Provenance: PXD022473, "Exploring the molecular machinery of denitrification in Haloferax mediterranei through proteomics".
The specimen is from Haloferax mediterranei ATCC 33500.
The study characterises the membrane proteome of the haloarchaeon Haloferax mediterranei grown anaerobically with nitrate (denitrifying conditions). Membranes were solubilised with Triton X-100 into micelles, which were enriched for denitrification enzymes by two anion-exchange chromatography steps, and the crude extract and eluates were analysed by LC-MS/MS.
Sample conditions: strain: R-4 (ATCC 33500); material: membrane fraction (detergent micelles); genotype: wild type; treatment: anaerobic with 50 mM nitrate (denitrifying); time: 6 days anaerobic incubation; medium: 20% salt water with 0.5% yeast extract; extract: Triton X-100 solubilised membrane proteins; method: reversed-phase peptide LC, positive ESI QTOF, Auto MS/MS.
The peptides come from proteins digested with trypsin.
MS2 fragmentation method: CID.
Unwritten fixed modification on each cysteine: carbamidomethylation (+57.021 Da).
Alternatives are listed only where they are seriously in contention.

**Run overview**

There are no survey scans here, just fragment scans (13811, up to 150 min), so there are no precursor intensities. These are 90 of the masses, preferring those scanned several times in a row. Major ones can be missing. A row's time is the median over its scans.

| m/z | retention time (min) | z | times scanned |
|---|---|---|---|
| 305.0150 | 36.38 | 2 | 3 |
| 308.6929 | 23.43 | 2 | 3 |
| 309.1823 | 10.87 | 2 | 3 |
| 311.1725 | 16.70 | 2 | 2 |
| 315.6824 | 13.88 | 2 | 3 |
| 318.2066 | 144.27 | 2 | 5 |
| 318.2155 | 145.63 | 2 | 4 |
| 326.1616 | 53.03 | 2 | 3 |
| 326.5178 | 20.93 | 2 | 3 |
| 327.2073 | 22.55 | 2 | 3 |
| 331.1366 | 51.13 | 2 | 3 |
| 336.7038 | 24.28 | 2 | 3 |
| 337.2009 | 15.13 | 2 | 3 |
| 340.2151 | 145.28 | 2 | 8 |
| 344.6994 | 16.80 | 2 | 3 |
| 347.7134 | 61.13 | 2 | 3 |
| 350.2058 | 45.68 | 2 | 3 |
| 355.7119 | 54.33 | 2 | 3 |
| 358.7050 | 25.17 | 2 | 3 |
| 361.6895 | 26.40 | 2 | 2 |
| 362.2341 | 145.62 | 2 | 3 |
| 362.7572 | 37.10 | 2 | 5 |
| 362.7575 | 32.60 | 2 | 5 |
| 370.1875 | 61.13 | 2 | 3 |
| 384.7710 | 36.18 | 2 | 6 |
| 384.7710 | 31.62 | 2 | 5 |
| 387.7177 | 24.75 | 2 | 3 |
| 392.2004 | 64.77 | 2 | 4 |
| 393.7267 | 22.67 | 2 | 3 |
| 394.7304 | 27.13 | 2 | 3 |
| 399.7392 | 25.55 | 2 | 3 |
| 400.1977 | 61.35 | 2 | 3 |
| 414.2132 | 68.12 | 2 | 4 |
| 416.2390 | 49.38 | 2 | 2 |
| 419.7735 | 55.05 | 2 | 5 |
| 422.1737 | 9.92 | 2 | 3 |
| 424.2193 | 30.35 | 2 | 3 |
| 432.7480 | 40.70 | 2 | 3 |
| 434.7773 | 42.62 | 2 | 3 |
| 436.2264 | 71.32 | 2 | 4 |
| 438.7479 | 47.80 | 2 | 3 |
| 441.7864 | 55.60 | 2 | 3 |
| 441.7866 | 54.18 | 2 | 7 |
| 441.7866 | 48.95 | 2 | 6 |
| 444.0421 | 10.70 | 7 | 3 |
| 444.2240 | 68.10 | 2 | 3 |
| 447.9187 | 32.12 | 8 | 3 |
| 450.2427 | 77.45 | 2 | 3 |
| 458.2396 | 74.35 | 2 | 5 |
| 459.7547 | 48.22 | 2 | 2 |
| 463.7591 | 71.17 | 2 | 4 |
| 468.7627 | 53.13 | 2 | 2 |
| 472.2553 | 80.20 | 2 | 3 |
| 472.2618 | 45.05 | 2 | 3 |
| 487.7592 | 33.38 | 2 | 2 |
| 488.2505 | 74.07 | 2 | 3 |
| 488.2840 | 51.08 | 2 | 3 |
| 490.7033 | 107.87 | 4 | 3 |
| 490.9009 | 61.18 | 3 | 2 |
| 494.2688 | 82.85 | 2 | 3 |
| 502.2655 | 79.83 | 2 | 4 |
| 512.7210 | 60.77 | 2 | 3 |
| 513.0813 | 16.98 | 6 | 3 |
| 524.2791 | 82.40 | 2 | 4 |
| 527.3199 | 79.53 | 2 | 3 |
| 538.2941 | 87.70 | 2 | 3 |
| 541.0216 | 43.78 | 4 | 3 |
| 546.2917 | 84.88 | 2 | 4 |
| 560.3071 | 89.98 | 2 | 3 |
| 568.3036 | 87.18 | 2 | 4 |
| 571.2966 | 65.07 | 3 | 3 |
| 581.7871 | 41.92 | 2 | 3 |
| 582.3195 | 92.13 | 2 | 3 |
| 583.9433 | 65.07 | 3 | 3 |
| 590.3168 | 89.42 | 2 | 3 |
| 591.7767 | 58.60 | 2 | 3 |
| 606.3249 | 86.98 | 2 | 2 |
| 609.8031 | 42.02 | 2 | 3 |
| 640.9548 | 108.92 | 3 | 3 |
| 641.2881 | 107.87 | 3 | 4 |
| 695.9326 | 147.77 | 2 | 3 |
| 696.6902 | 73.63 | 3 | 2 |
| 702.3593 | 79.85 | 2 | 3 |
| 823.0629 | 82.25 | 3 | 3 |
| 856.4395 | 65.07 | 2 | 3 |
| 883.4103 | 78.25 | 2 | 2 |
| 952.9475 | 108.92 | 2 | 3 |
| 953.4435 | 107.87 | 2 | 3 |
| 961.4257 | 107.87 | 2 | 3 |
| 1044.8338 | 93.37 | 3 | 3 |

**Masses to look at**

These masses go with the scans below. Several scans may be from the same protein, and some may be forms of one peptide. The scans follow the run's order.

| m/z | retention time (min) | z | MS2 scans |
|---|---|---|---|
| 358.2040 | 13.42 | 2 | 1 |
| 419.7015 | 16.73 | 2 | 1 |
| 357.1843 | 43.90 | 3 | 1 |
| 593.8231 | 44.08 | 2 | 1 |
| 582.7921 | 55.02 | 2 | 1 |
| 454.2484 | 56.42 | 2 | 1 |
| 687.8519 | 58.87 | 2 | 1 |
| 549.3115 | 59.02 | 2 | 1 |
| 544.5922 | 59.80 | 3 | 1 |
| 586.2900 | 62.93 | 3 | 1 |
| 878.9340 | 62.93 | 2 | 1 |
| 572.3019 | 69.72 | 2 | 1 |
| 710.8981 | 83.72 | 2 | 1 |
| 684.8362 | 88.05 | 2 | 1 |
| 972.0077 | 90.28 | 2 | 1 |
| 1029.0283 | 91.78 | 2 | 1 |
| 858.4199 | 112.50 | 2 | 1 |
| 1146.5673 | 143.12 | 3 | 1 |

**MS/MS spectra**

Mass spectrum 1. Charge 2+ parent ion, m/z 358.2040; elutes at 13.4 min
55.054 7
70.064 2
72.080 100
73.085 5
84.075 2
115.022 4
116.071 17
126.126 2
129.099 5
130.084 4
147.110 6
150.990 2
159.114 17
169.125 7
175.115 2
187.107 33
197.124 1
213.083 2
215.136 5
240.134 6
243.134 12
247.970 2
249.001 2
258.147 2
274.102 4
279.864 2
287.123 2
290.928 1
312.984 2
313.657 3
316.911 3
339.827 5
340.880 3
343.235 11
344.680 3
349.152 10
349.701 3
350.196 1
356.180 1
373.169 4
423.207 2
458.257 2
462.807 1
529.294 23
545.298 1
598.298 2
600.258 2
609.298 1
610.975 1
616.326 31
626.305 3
Shortlist: {"VSADPVK": "90%"}
From: 2-oxoglutarate synthase subunit KorA (porA, I3R4C1)
Fragment ions: y(1) (147.11); y(3) (343.24); y(4) (458.26); y(5) (529.29); y(6) (616.33); b(2) (187.11); b(3) (258.15); b(4) (373.17); y(1)-17 (130.08); b(3)-18 (240.13); a(2) (159.11); int(SAD) (274.10); imm(P) (70.06); imm(V) (72.08); imm(V) M+1 (73.09)

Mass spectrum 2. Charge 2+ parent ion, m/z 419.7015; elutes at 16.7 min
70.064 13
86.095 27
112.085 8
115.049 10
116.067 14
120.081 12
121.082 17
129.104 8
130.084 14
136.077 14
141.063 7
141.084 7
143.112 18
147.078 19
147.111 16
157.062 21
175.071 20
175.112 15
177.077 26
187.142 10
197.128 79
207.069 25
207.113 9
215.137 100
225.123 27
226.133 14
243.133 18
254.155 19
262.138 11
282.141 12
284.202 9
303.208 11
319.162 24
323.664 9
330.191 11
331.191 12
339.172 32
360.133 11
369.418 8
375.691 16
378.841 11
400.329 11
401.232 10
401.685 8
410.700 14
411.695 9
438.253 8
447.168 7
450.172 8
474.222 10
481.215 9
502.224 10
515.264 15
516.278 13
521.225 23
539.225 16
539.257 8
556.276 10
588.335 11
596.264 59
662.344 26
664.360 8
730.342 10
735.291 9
Shortlist: {"ELGGYGDK": "50%"}
From: 2-oxoglutarate synthase subunit KorA (porA, I3R4C1), if the peptide is right
Fragment ions: y(1) (147.11); y(2) (262.14); y(3) (319.16); y(6) (596.26); b(2) (243.13); y(1)-17 (130.08); y(5)-18 (521.23); b(2)-18 (225.12); b(3)-18 (282.14); b(5)-18 (502.22); a(2) (215.14); prec-18^2 (410.70); imm(L/I) (86.10); imm(Y) (136.08)

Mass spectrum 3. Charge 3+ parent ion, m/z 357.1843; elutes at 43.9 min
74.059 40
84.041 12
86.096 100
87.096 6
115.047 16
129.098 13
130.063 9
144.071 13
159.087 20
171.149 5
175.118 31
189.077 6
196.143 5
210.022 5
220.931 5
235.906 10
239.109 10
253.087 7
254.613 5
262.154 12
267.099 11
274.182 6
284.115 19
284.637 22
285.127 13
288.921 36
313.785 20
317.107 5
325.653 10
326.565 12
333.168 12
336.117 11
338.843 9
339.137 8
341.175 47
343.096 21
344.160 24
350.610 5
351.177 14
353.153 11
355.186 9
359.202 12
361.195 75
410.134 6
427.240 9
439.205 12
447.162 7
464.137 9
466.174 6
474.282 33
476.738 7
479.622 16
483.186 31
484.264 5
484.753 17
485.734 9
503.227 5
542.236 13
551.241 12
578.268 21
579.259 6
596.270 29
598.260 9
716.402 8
Shortlist: {"TDHELIWR": "99%"}
From: 2-oxoglutarate synthase subunit KorA (porA, I3R4C1)
Fragment ions: y(1) (175.12); y(2) (361.20); y(3) (474.28); y(5) (716.40); y(6)^2 (427.24); y(7)^2 (484.75); b(4) (483.19); b(5) (596.27); b(6)^2 (355.19); b(5)-18 (578.27); a(1) (74.06); prec-18^3 (351.18); imm(L/I) (86.10)

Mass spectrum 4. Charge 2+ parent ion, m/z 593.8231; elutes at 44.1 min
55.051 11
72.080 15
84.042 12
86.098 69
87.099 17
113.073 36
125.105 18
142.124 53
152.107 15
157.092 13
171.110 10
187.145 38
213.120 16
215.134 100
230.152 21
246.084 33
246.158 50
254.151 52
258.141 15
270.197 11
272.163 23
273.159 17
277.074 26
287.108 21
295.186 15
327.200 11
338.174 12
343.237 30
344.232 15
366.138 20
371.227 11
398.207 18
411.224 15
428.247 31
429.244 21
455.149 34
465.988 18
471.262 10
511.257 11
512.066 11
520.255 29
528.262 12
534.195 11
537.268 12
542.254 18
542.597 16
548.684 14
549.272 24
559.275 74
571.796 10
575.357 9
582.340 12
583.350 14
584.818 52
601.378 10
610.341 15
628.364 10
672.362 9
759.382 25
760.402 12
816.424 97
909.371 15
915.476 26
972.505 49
Shortlist: {"LTGVGSIPTDAR": "99%"}
From: FAD-dependent oxidoreductase (crtI, I3R2P9)
Fragment ions: y(2) (246.16); y(5) (559.28); y(6) (672.36); y(7) (759.38); y(8) (816.42); y(9) (915.48); y(10) (972.51); b(2) (215.13); b(3) (272.16); b(4) (371.23); b(5) (428.25); b(7) (628.36); y(5)-17 (542.25); b(3)-18 (254.15); b(7)-18 (610.34); a(2) (187.15); prec-18^2 (584.82); int(TGV) (258.14); imm(V) (72.08); imm(L/I) (86.10)

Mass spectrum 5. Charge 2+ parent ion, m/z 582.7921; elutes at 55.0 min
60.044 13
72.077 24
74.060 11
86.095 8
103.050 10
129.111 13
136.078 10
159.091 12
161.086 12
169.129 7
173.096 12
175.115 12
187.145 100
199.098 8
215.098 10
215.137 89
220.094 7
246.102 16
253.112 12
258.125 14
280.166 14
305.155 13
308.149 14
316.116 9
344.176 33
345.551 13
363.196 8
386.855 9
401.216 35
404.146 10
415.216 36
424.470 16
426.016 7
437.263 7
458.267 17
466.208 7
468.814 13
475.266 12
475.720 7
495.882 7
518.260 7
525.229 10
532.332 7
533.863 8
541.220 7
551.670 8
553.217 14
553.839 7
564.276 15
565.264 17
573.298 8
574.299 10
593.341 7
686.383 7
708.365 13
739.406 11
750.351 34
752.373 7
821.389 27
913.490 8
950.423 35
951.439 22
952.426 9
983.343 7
Shortlist: {"TLEAWYPER": "90%"}
From: FAD-dependent oxidoreductase (crtI, I3R2P9)
Fragment ions: y(1) (175.12); y(3) (401.22); y(4) (564.28); y(5) (750.35); y(6) (821.39); y(7) (950.42); y(7)^2 (475.72); b(2) (215.14); b(3) (344.18); b(4) (415.22); a(1) (74.06); a(2) (187.15); imm(L/I) (86.10); imm(R) (129.11); imm(Y) (136.08); imm(W) (159.09)

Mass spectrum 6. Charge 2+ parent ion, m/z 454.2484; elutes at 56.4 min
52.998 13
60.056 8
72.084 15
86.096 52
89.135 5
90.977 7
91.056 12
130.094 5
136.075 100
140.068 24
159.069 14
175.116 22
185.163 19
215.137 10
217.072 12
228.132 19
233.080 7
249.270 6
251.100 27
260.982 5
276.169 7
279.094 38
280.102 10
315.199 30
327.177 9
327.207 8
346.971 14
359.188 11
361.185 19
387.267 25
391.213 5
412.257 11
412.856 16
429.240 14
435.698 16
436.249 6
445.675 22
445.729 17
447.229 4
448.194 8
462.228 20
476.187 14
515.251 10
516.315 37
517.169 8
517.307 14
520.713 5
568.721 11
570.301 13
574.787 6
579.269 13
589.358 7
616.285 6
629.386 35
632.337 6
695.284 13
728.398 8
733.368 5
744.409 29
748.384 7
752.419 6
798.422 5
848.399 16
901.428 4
Shortlist: {"YDLELVR": "90%"}
From: Glycosyl transferase (HFX_1347, I3R498)
Fragment ions: y(1) (175.12); y(3) (387.27); y(5) (629.39); y(5)^2 (315.20); y(6) (744.41); b(2) (279.09); b(6) (733.37); b(5)-18 (616.29); a(2) (251.10); prec-17^2 (445.73); imm(L/I) (86.10); imm(Y) (136.08)

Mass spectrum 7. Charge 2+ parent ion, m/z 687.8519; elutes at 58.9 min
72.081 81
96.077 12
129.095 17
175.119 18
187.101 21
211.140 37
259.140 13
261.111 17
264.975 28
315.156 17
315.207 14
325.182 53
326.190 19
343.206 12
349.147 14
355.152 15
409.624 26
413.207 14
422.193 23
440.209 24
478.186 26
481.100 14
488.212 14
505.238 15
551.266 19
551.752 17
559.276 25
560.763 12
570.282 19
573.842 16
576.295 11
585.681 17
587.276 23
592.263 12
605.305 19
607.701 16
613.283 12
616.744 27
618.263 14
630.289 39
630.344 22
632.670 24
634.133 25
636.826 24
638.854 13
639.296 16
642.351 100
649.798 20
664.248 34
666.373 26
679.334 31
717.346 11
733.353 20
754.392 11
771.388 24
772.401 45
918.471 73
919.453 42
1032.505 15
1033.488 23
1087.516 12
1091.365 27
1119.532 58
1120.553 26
Shortlist: {"VGVSNFEPEQLR": "99%"}
From: Aldehyde reductase (yafB, I3R2W9)
Fragment ions: y(1) (175.12); y(5) (642.35); y(6) (771.39); y(7) (918.47); y(8) (1032.51); y(9) (1119.53); b(7) (733.35); b(10) (1087.52); y(9)-18^2 (551.27); y(9)-17^2 (551.75); b(4)-18 (325.18); b(5)-17 (440.21); b(6)-17 (587.28); prec-17^2 (679.33); int(SNF) (349.15); int(NFEP) (488.21); imm(V) (72.08)

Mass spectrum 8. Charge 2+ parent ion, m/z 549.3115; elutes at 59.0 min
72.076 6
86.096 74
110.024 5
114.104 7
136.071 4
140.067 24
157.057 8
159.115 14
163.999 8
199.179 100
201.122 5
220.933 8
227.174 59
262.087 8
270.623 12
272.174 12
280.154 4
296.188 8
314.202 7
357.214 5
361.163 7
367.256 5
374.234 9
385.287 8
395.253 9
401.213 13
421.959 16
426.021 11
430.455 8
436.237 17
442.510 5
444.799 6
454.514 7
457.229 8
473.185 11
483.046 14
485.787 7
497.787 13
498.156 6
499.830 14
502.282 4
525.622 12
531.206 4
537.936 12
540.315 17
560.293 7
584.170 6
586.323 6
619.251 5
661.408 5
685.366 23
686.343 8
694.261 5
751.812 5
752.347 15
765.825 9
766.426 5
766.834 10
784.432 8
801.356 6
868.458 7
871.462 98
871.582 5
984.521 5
Shortlist: {"LISVGNLEPR": "85%"}
From: Glycosyl transferase (HFX_1347, I3R498)
Fragment ions: y(2) (272.17); y(3) (401.21); y(6) (685.37); y(7) (784.43); y(8) (871.46); y(8)^2 (436.24); b(2) (227.17); b(3) (314.20); y(7)-18 (766.43); a(2) (199.18); prec-18^2 (540.32); int(IS) (201.12); int(ISVG) (357.21); imm(L/I) (86.10)

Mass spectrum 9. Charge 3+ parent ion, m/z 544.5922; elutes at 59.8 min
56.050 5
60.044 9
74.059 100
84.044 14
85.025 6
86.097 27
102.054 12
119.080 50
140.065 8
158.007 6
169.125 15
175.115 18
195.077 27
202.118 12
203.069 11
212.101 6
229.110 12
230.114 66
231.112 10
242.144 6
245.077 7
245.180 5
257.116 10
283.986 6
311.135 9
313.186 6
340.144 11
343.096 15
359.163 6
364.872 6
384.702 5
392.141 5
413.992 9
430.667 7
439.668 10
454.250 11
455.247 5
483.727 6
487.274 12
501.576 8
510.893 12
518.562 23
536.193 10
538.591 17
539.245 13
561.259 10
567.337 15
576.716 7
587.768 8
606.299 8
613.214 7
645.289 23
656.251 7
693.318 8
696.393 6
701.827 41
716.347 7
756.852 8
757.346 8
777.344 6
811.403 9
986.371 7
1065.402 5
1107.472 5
Shortlist: {"TQLDEFSDELAAHR": "99%"}
From: Citrate synthase (citZ, I3R1Q7)
Fragment ions: y(1) (175.12); y(4) (454.25); y(5) (567.34); y(7) (811.40); y(10)^2 (587.77); y(11)^2 (645.29); y(12)^2 (701.83); b(2) (230.11); y(12)-17^2 (693.32); y(13)-18^2 (756.85); y(13)-17^2 (757.35); b(2)-18 (212.10); a(1) (74.06); a(2) (202.12); prec-18^3 (538.59); int(DE) (245.08); int(DEF) (392.14); imm(S) (60.04); imm(E-18) (84.04); imm(L/I) (86.10); imm(E) (102.05)

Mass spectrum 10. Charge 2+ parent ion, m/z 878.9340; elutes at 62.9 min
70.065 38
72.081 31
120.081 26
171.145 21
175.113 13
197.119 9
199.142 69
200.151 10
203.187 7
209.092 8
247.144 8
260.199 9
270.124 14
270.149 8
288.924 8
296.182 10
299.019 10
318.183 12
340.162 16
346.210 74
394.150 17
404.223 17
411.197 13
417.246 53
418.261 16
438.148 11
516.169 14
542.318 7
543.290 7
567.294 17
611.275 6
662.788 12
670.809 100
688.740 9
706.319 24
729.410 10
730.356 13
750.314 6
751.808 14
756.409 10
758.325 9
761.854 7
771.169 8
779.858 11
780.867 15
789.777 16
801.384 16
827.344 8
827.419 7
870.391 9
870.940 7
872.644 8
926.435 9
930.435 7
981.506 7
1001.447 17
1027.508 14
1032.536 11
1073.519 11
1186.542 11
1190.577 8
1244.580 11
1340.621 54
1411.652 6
Shortlist: {"VVFAPGNAAEAYYQTR": "99%"}
From: 2-oxoglutarate synthase subunit KorA (porA, I3R4C1)
Fragment ions: y(3) (404.22); y(4) (567.29); y(5) (730.36); y(6) (801.38); y(7) (930.44); y(8) (1001.45); y(10) (1186.54); y(12) (1340.62); y(12)^2 (670.81); y(13) (1411.65); y(13)^2 (706.32); y(14)^2 (779.86); b(2) (199.14); b(3) (346.21); b(4) (417.25); b(8) (756.41); b(11) (1027.51); b(12) (1190.58); a(2) (171.15); int(VF) (247.14); int(APGN) (340.16); int(PGNAA) (411.20); imm(P) (70.07); imm(V) (72.08); imm(F) (120.08)

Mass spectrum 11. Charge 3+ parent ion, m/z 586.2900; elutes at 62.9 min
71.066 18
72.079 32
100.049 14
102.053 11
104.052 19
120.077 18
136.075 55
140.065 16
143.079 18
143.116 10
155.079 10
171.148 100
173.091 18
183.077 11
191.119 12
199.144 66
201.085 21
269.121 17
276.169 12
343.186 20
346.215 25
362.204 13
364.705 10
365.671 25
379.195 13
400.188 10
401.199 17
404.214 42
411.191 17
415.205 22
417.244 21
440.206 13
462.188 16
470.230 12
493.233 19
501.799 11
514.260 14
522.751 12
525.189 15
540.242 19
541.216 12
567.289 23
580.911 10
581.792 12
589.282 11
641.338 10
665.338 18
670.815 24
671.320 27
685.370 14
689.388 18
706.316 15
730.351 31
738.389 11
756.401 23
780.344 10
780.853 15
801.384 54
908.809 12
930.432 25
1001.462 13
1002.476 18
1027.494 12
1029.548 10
The same neutral mass as scan 10, in a different charge state and at about the same time. The peaks in common include scan 10's b(4), b(8), y(4), y(5), y(6), y(7), y(8) and y(12)^2.
Shortlist: {"VVFAPGNAAEAYYQTR": "99%"}
From: 2-oxoglutarate synthase subunit KorA (porA, I3R4C1)
Fragment ions: y(2) (276.17); y(4) (567.29); y(5) (730.35); y(6) (801.38); y(6)^2 (401.20); y(7) (930.43); y(8) (1001.46); y(12)^2 (670.82); b(2) (199.14); b(3) (346.22); b(4) (417.24); b(7) (685.37); b(8) (756.40); b(8)-18 (738.39); a(2) (171.15); int(PG) (155.08); int(AE-28) (173.09); int(AE-18) (183.08); int(AE) (201.09); int(PGNAAE) (540.24); imm(V) (72.08); imm(Y) (136.08); y(12)^2 M+1 (671.32)

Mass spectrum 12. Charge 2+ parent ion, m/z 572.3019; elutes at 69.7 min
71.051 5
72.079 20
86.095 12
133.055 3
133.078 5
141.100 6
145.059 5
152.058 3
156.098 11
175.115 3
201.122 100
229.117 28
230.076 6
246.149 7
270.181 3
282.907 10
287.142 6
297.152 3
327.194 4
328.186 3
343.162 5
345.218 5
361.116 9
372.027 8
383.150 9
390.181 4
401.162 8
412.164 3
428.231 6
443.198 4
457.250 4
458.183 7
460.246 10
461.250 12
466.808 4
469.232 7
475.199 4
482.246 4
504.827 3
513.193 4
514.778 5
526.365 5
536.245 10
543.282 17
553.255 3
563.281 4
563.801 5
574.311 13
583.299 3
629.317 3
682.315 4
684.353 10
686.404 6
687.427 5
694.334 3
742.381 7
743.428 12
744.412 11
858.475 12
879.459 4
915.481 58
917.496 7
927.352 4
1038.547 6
Shortlist: {"DIGDGILDVAR": "99%"}
From: Citrate synthase (citZ, I3R1Q7)
Fragment ions: y(1) (175.12); y(2) (246.15); y(3) (345.22); y(4) (460.25); y(6) (686.40); y(7) (743.43); y(8) (858.48); y(9) (915.48); y(10)^2 (514.78); b(2) (229.12); b(4) (401.16); b(5) (458.18); b(7) (684.35); b(4)-18 (383.15); b(6)-18 (553.26); a(2) (201.12); int(GDG) (230.08); int(LDV) (328.19); imm(V) (72.08); imm(L/I) (86.10)

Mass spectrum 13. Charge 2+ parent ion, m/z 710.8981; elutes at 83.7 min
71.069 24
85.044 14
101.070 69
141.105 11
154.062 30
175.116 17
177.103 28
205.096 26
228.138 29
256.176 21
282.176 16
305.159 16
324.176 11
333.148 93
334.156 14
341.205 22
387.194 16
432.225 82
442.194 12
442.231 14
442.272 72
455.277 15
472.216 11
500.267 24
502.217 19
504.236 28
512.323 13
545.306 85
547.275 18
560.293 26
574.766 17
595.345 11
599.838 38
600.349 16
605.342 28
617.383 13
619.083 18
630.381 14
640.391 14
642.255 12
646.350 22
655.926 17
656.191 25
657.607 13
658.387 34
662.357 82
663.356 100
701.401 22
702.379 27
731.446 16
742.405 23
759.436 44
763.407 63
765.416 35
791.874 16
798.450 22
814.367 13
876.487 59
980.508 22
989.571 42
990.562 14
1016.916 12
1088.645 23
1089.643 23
Shortlist: {"GFQVLLTGYPAVR": "99%"}
From: FAD-dependent oxidoreductase (crtI, I3R2P9)
Fragment ions: y(1) (175.12); y(4) (442.27); y(5) (605.34); y(6) (662.36); y(7) (763.41); y(8) (876.49); y(9) (989.57); y(10) (1088.65); b(2) (205.10); b(3) (333.15); b(4) (432.23); b(5) (545.31); b(6) (658.39); b(7) (759.44); y(2)-18 (256.18); y(11)-18^2 (599.84); b(7)-17 (742.41); b(8)-18 (798.45); a(2) (177.10); a(3) (305.16); a(7) (731.45); prec-17^2 (702.38); imm(Q) (101.07); y(10) M+1 (1089.64)

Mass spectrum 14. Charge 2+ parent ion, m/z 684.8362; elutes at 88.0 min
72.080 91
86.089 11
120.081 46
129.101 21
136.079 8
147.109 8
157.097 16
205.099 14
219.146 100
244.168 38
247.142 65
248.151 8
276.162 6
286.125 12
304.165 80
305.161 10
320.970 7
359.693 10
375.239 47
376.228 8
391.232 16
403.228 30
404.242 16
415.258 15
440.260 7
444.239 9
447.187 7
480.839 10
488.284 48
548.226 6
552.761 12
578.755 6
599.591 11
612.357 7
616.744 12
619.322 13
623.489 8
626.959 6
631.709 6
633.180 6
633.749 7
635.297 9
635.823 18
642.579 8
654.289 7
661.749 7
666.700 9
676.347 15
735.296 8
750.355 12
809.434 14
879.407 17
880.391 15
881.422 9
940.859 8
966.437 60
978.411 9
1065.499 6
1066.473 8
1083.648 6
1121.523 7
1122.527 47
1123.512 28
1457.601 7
Shortlist: {"VFGVSEMMPFPK": "99%"}
From: 2-oxoglutarate synthase subunit KorA (porA, I3R4C1)
Fragment ions: y(1) (147.11); y(2) (244.17); y(3) (391.23); y(4) (488.28); y(5) (619.32); y(7) (879.41); y(8) (966.44); y(9) (1065.50); y(10) (1122.53); y(11)^2 (635.30); b(2) (247.14); b(3) (304.17); b(4) (403.23); b(7) (750.36); y(1)-18 (129.10); y(10)-18^2 (552.76); a(2) (219.15); a(4) (375.24); int(GV) (157.10); int(VSEM) (447.19); imm(V) (72.08); imm(F) (120.08)

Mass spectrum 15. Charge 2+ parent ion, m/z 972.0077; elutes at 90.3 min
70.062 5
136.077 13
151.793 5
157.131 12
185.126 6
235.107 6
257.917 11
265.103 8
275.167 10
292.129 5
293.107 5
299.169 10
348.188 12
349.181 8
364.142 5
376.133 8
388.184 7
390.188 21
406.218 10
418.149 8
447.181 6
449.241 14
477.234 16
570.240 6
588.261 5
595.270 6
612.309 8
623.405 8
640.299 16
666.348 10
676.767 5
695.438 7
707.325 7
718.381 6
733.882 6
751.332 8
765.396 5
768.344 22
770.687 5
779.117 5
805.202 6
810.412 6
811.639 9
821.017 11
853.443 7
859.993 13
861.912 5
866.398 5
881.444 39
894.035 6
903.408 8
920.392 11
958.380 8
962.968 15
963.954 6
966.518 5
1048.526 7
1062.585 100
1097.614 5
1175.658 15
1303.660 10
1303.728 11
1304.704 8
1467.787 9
Shortlist: {"LAYEYQIPSIVLYDQK": "99%"}
From: 2-oxoglutarate synthase subunit KorA (porA, I3R4C1)
Fragment ions: y(2) (275.17); y(5) (666.35); y(9) (1062.59); y(10) (1175.66); y(11) (1303.73); b(2) (185.13); b(3) (348.19); b(4) (477.23); b(5) (640.30); b(6) (768.34); b(7) (881.44); b(6)-17 (751.33); a(2) (157.13); a(4) (449.24); a(7) (853.44); int(AY) (235.11); int(YQ) (292.13); imm(P) (70.06); imm(Y) (136.08)

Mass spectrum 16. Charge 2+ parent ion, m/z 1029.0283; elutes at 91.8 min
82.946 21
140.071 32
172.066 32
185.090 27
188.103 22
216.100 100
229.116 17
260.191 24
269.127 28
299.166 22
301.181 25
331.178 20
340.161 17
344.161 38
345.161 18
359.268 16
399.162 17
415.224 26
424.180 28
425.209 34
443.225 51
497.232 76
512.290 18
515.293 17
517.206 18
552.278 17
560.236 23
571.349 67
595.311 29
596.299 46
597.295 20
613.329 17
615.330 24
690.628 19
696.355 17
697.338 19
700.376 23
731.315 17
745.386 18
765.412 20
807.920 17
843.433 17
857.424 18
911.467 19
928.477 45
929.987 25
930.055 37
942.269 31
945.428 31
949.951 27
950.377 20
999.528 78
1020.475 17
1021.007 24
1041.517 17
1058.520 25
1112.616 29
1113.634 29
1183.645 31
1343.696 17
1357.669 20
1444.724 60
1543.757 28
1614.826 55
Shortlist: {"NTAGVAVTCAIADIEPDVIK": "99%"}
From: 2-oxoglutarate synthase subunit KorA (porA, I3R4C1)
Fragment ions: y(3) (359.27); y(5) (571.35); y(6) (700.38); y(9) (999.53); y(10) (1112.62); y(11) (1183.65); y(12) (1343.70); y(13) (1444.72); y(15) (1614.83); y(15)^2 (807.92); b(2) (216.10); b(4) (344.16); b(5) (443.23); b(7) (613.33); b(10) (945.43); b(11) (1058.52); b(14) (1357.67); y(8)-17 (911.47); b(3)-18 (269.13); b(5)-18 (425.21); b(6)-17 (497.23); b(7)-18 (595.31); b(7)-17 (596.30); b(8)-18 (696.36); b(8)-17 (697.34); b(11)-17 (1041.52); a(2) (188.10); int(DI) (229.12)

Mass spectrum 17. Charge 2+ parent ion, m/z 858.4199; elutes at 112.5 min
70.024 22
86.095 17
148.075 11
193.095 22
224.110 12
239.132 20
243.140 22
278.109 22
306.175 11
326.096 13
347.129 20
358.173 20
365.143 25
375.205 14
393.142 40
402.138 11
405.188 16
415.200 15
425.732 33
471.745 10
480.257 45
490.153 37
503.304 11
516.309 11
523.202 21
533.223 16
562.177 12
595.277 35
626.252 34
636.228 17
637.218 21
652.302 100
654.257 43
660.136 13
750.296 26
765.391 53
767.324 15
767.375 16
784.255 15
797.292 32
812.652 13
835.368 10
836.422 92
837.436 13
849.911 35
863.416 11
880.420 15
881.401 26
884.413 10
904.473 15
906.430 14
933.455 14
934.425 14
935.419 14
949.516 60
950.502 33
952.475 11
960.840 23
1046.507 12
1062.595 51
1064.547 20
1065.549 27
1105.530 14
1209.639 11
Shortlist: {"GDGYNFLLALGDSFAR": "99%"}
From: 2-oxoglutarate synthase subunit KorA (porA, I3R4C1)
Fragment ions: y(4) (480.26); y(5) (595.28); y(6) (652.30); y(7) (765.39); y(8) (836.42); y(9) (949.52); y(10) (1062.60); y(11) (1209.64); b(4) (393.14); b(6) (654.26); b(7) (767.32); b(8) (880.42); b(10) (1064.55); b(5)-17 (490.15); b(6)-17 (637.22); b(7)-17 (750.30); b(9)-18 (933.46); b(9)-17 (934.43); a(4) (365.14); prec-17^2 (849.91); int(NFL) (375.21); imm(L/I) (86.10)

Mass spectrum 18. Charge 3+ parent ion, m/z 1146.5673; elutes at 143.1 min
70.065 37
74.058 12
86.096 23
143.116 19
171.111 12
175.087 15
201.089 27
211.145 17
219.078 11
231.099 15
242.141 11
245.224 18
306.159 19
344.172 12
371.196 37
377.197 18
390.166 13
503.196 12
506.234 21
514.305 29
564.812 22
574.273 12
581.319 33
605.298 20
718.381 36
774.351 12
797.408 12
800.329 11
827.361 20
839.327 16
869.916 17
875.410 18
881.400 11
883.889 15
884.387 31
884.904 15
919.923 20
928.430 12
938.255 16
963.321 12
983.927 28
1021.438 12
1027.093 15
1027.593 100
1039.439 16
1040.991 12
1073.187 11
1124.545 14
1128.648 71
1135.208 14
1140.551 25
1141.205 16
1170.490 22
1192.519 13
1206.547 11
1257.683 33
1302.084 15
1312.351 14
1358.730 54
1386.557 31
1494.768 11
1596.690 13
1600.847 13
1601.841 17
Shortlist: {"AMSGSSGGGFSLMSEPLGLAEITETPLVLVEAMR": "90%"}
From: 2-oxoglutarate synthase subunit KorA (porA, I3R4C1)
Fragment ions: y(2) (306.16); y(3) (377.20); y(4) (506.23); y(5) (605.30); y(6) (718.38); y(9) (1027.59); y(9)^2 (514.31); y(10) (1128.65); y(10)^2 (564.81); y(11) (1257.68); y(12) (1358.73); y(14) (1600.85); b(10) (839.33); b(12) (1039.44); b(13) (1170.49); b(15) (1386.56); b(17) (1596.69); b(6)-18 (503.20); b(12)-18 (1021.44); a(2) (175.09); prec-18^3 (1140.55); int(LG-28) (143.12); int(LG) (171.11); int(PL) (211.15); int(MS) (219.08); imm(P) (70.07); imm(T) (74.06); imm(L/I) (86.10); y(14) M+1 (1601.84)

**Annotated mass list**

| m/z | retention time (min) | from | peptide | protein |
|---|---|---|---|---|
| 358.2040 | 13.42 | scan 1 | VSADPVK | porA |
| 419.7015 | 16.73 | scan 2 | ELGGYGDK (uncertain) | porA, if the peptide is right |
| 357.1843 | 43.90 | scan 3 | TDHELIWR | porA |
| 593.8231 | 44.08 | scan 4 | LTGVGSIPTDAR | crtI |
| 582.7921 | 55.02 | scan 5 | TLEAWYPER | crtI |
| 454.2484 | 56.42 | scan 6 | YDLELVR | Glycosyl transferase (I3R498) |
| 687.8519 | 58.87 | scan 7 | VGVSNFEPEQLR | yafB |
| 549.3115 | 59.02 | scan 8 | LISVGNLEPR | Glycosyl transferase (I3R498) |
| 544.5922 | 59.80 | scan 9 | TQLDEFSDELAAHR | citZ |
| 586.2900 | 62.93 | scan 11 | VVFAPGNAAEAYYQTR | porA |
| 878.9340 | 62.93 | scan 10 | VVFAPGNAAEAYYQTR | porA |
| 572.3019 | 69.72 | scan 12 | DIGDGILDVAR | citZ |
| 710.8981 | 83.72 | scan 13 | GFQVLLTGYPAVR | crtI |
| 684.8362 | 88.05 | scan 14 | VFGVSEMMPFPK | porA |
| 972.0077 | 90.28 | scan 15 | LAYEYQIPSIVLYDQK | porA |
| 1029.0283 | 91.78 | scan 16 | NTAGVAVTCAIADIEPDVIK | porA |
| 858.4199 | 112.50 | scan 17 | GDGYNFLLALGDSFAR | porA |
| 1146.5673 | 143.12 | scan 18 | AMSGSSGGGFSLMSEPLGLAEITETPLVLVEAMR | porA |

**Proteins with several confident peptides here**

- Scans 1, 3, 10, 11, 14, 15, 16, 17 and 18: 8 peptides of 2-oxoglutarate synthase subunit KorA (porA, I3R4C1). These scans cover residues 2-9, 57-63, 66-81, 155-174, 292-325, 355-370, 375-390 and 538-549 of its 631 residues. Scan 2 may belong here too.
- Scans 4, 5 and 13: 3 peptides of FAD-dependent oxidoreductase (crtI, I3R2P9). These scans cover residues 55-67, 262-273 and 348-356 of its 426 residues.
- Scans 6 and 8: 2 peptides of Glycosyl transferase (HFX_1347, I3R498). These scans cover residues 20-26 and 178-187 of its 354 residues.
- Scans 9 and 12: 2 peptides of Citrate synthase (citZ, I3R1Q7). These scans cover residues 61-85 of its 379 residues.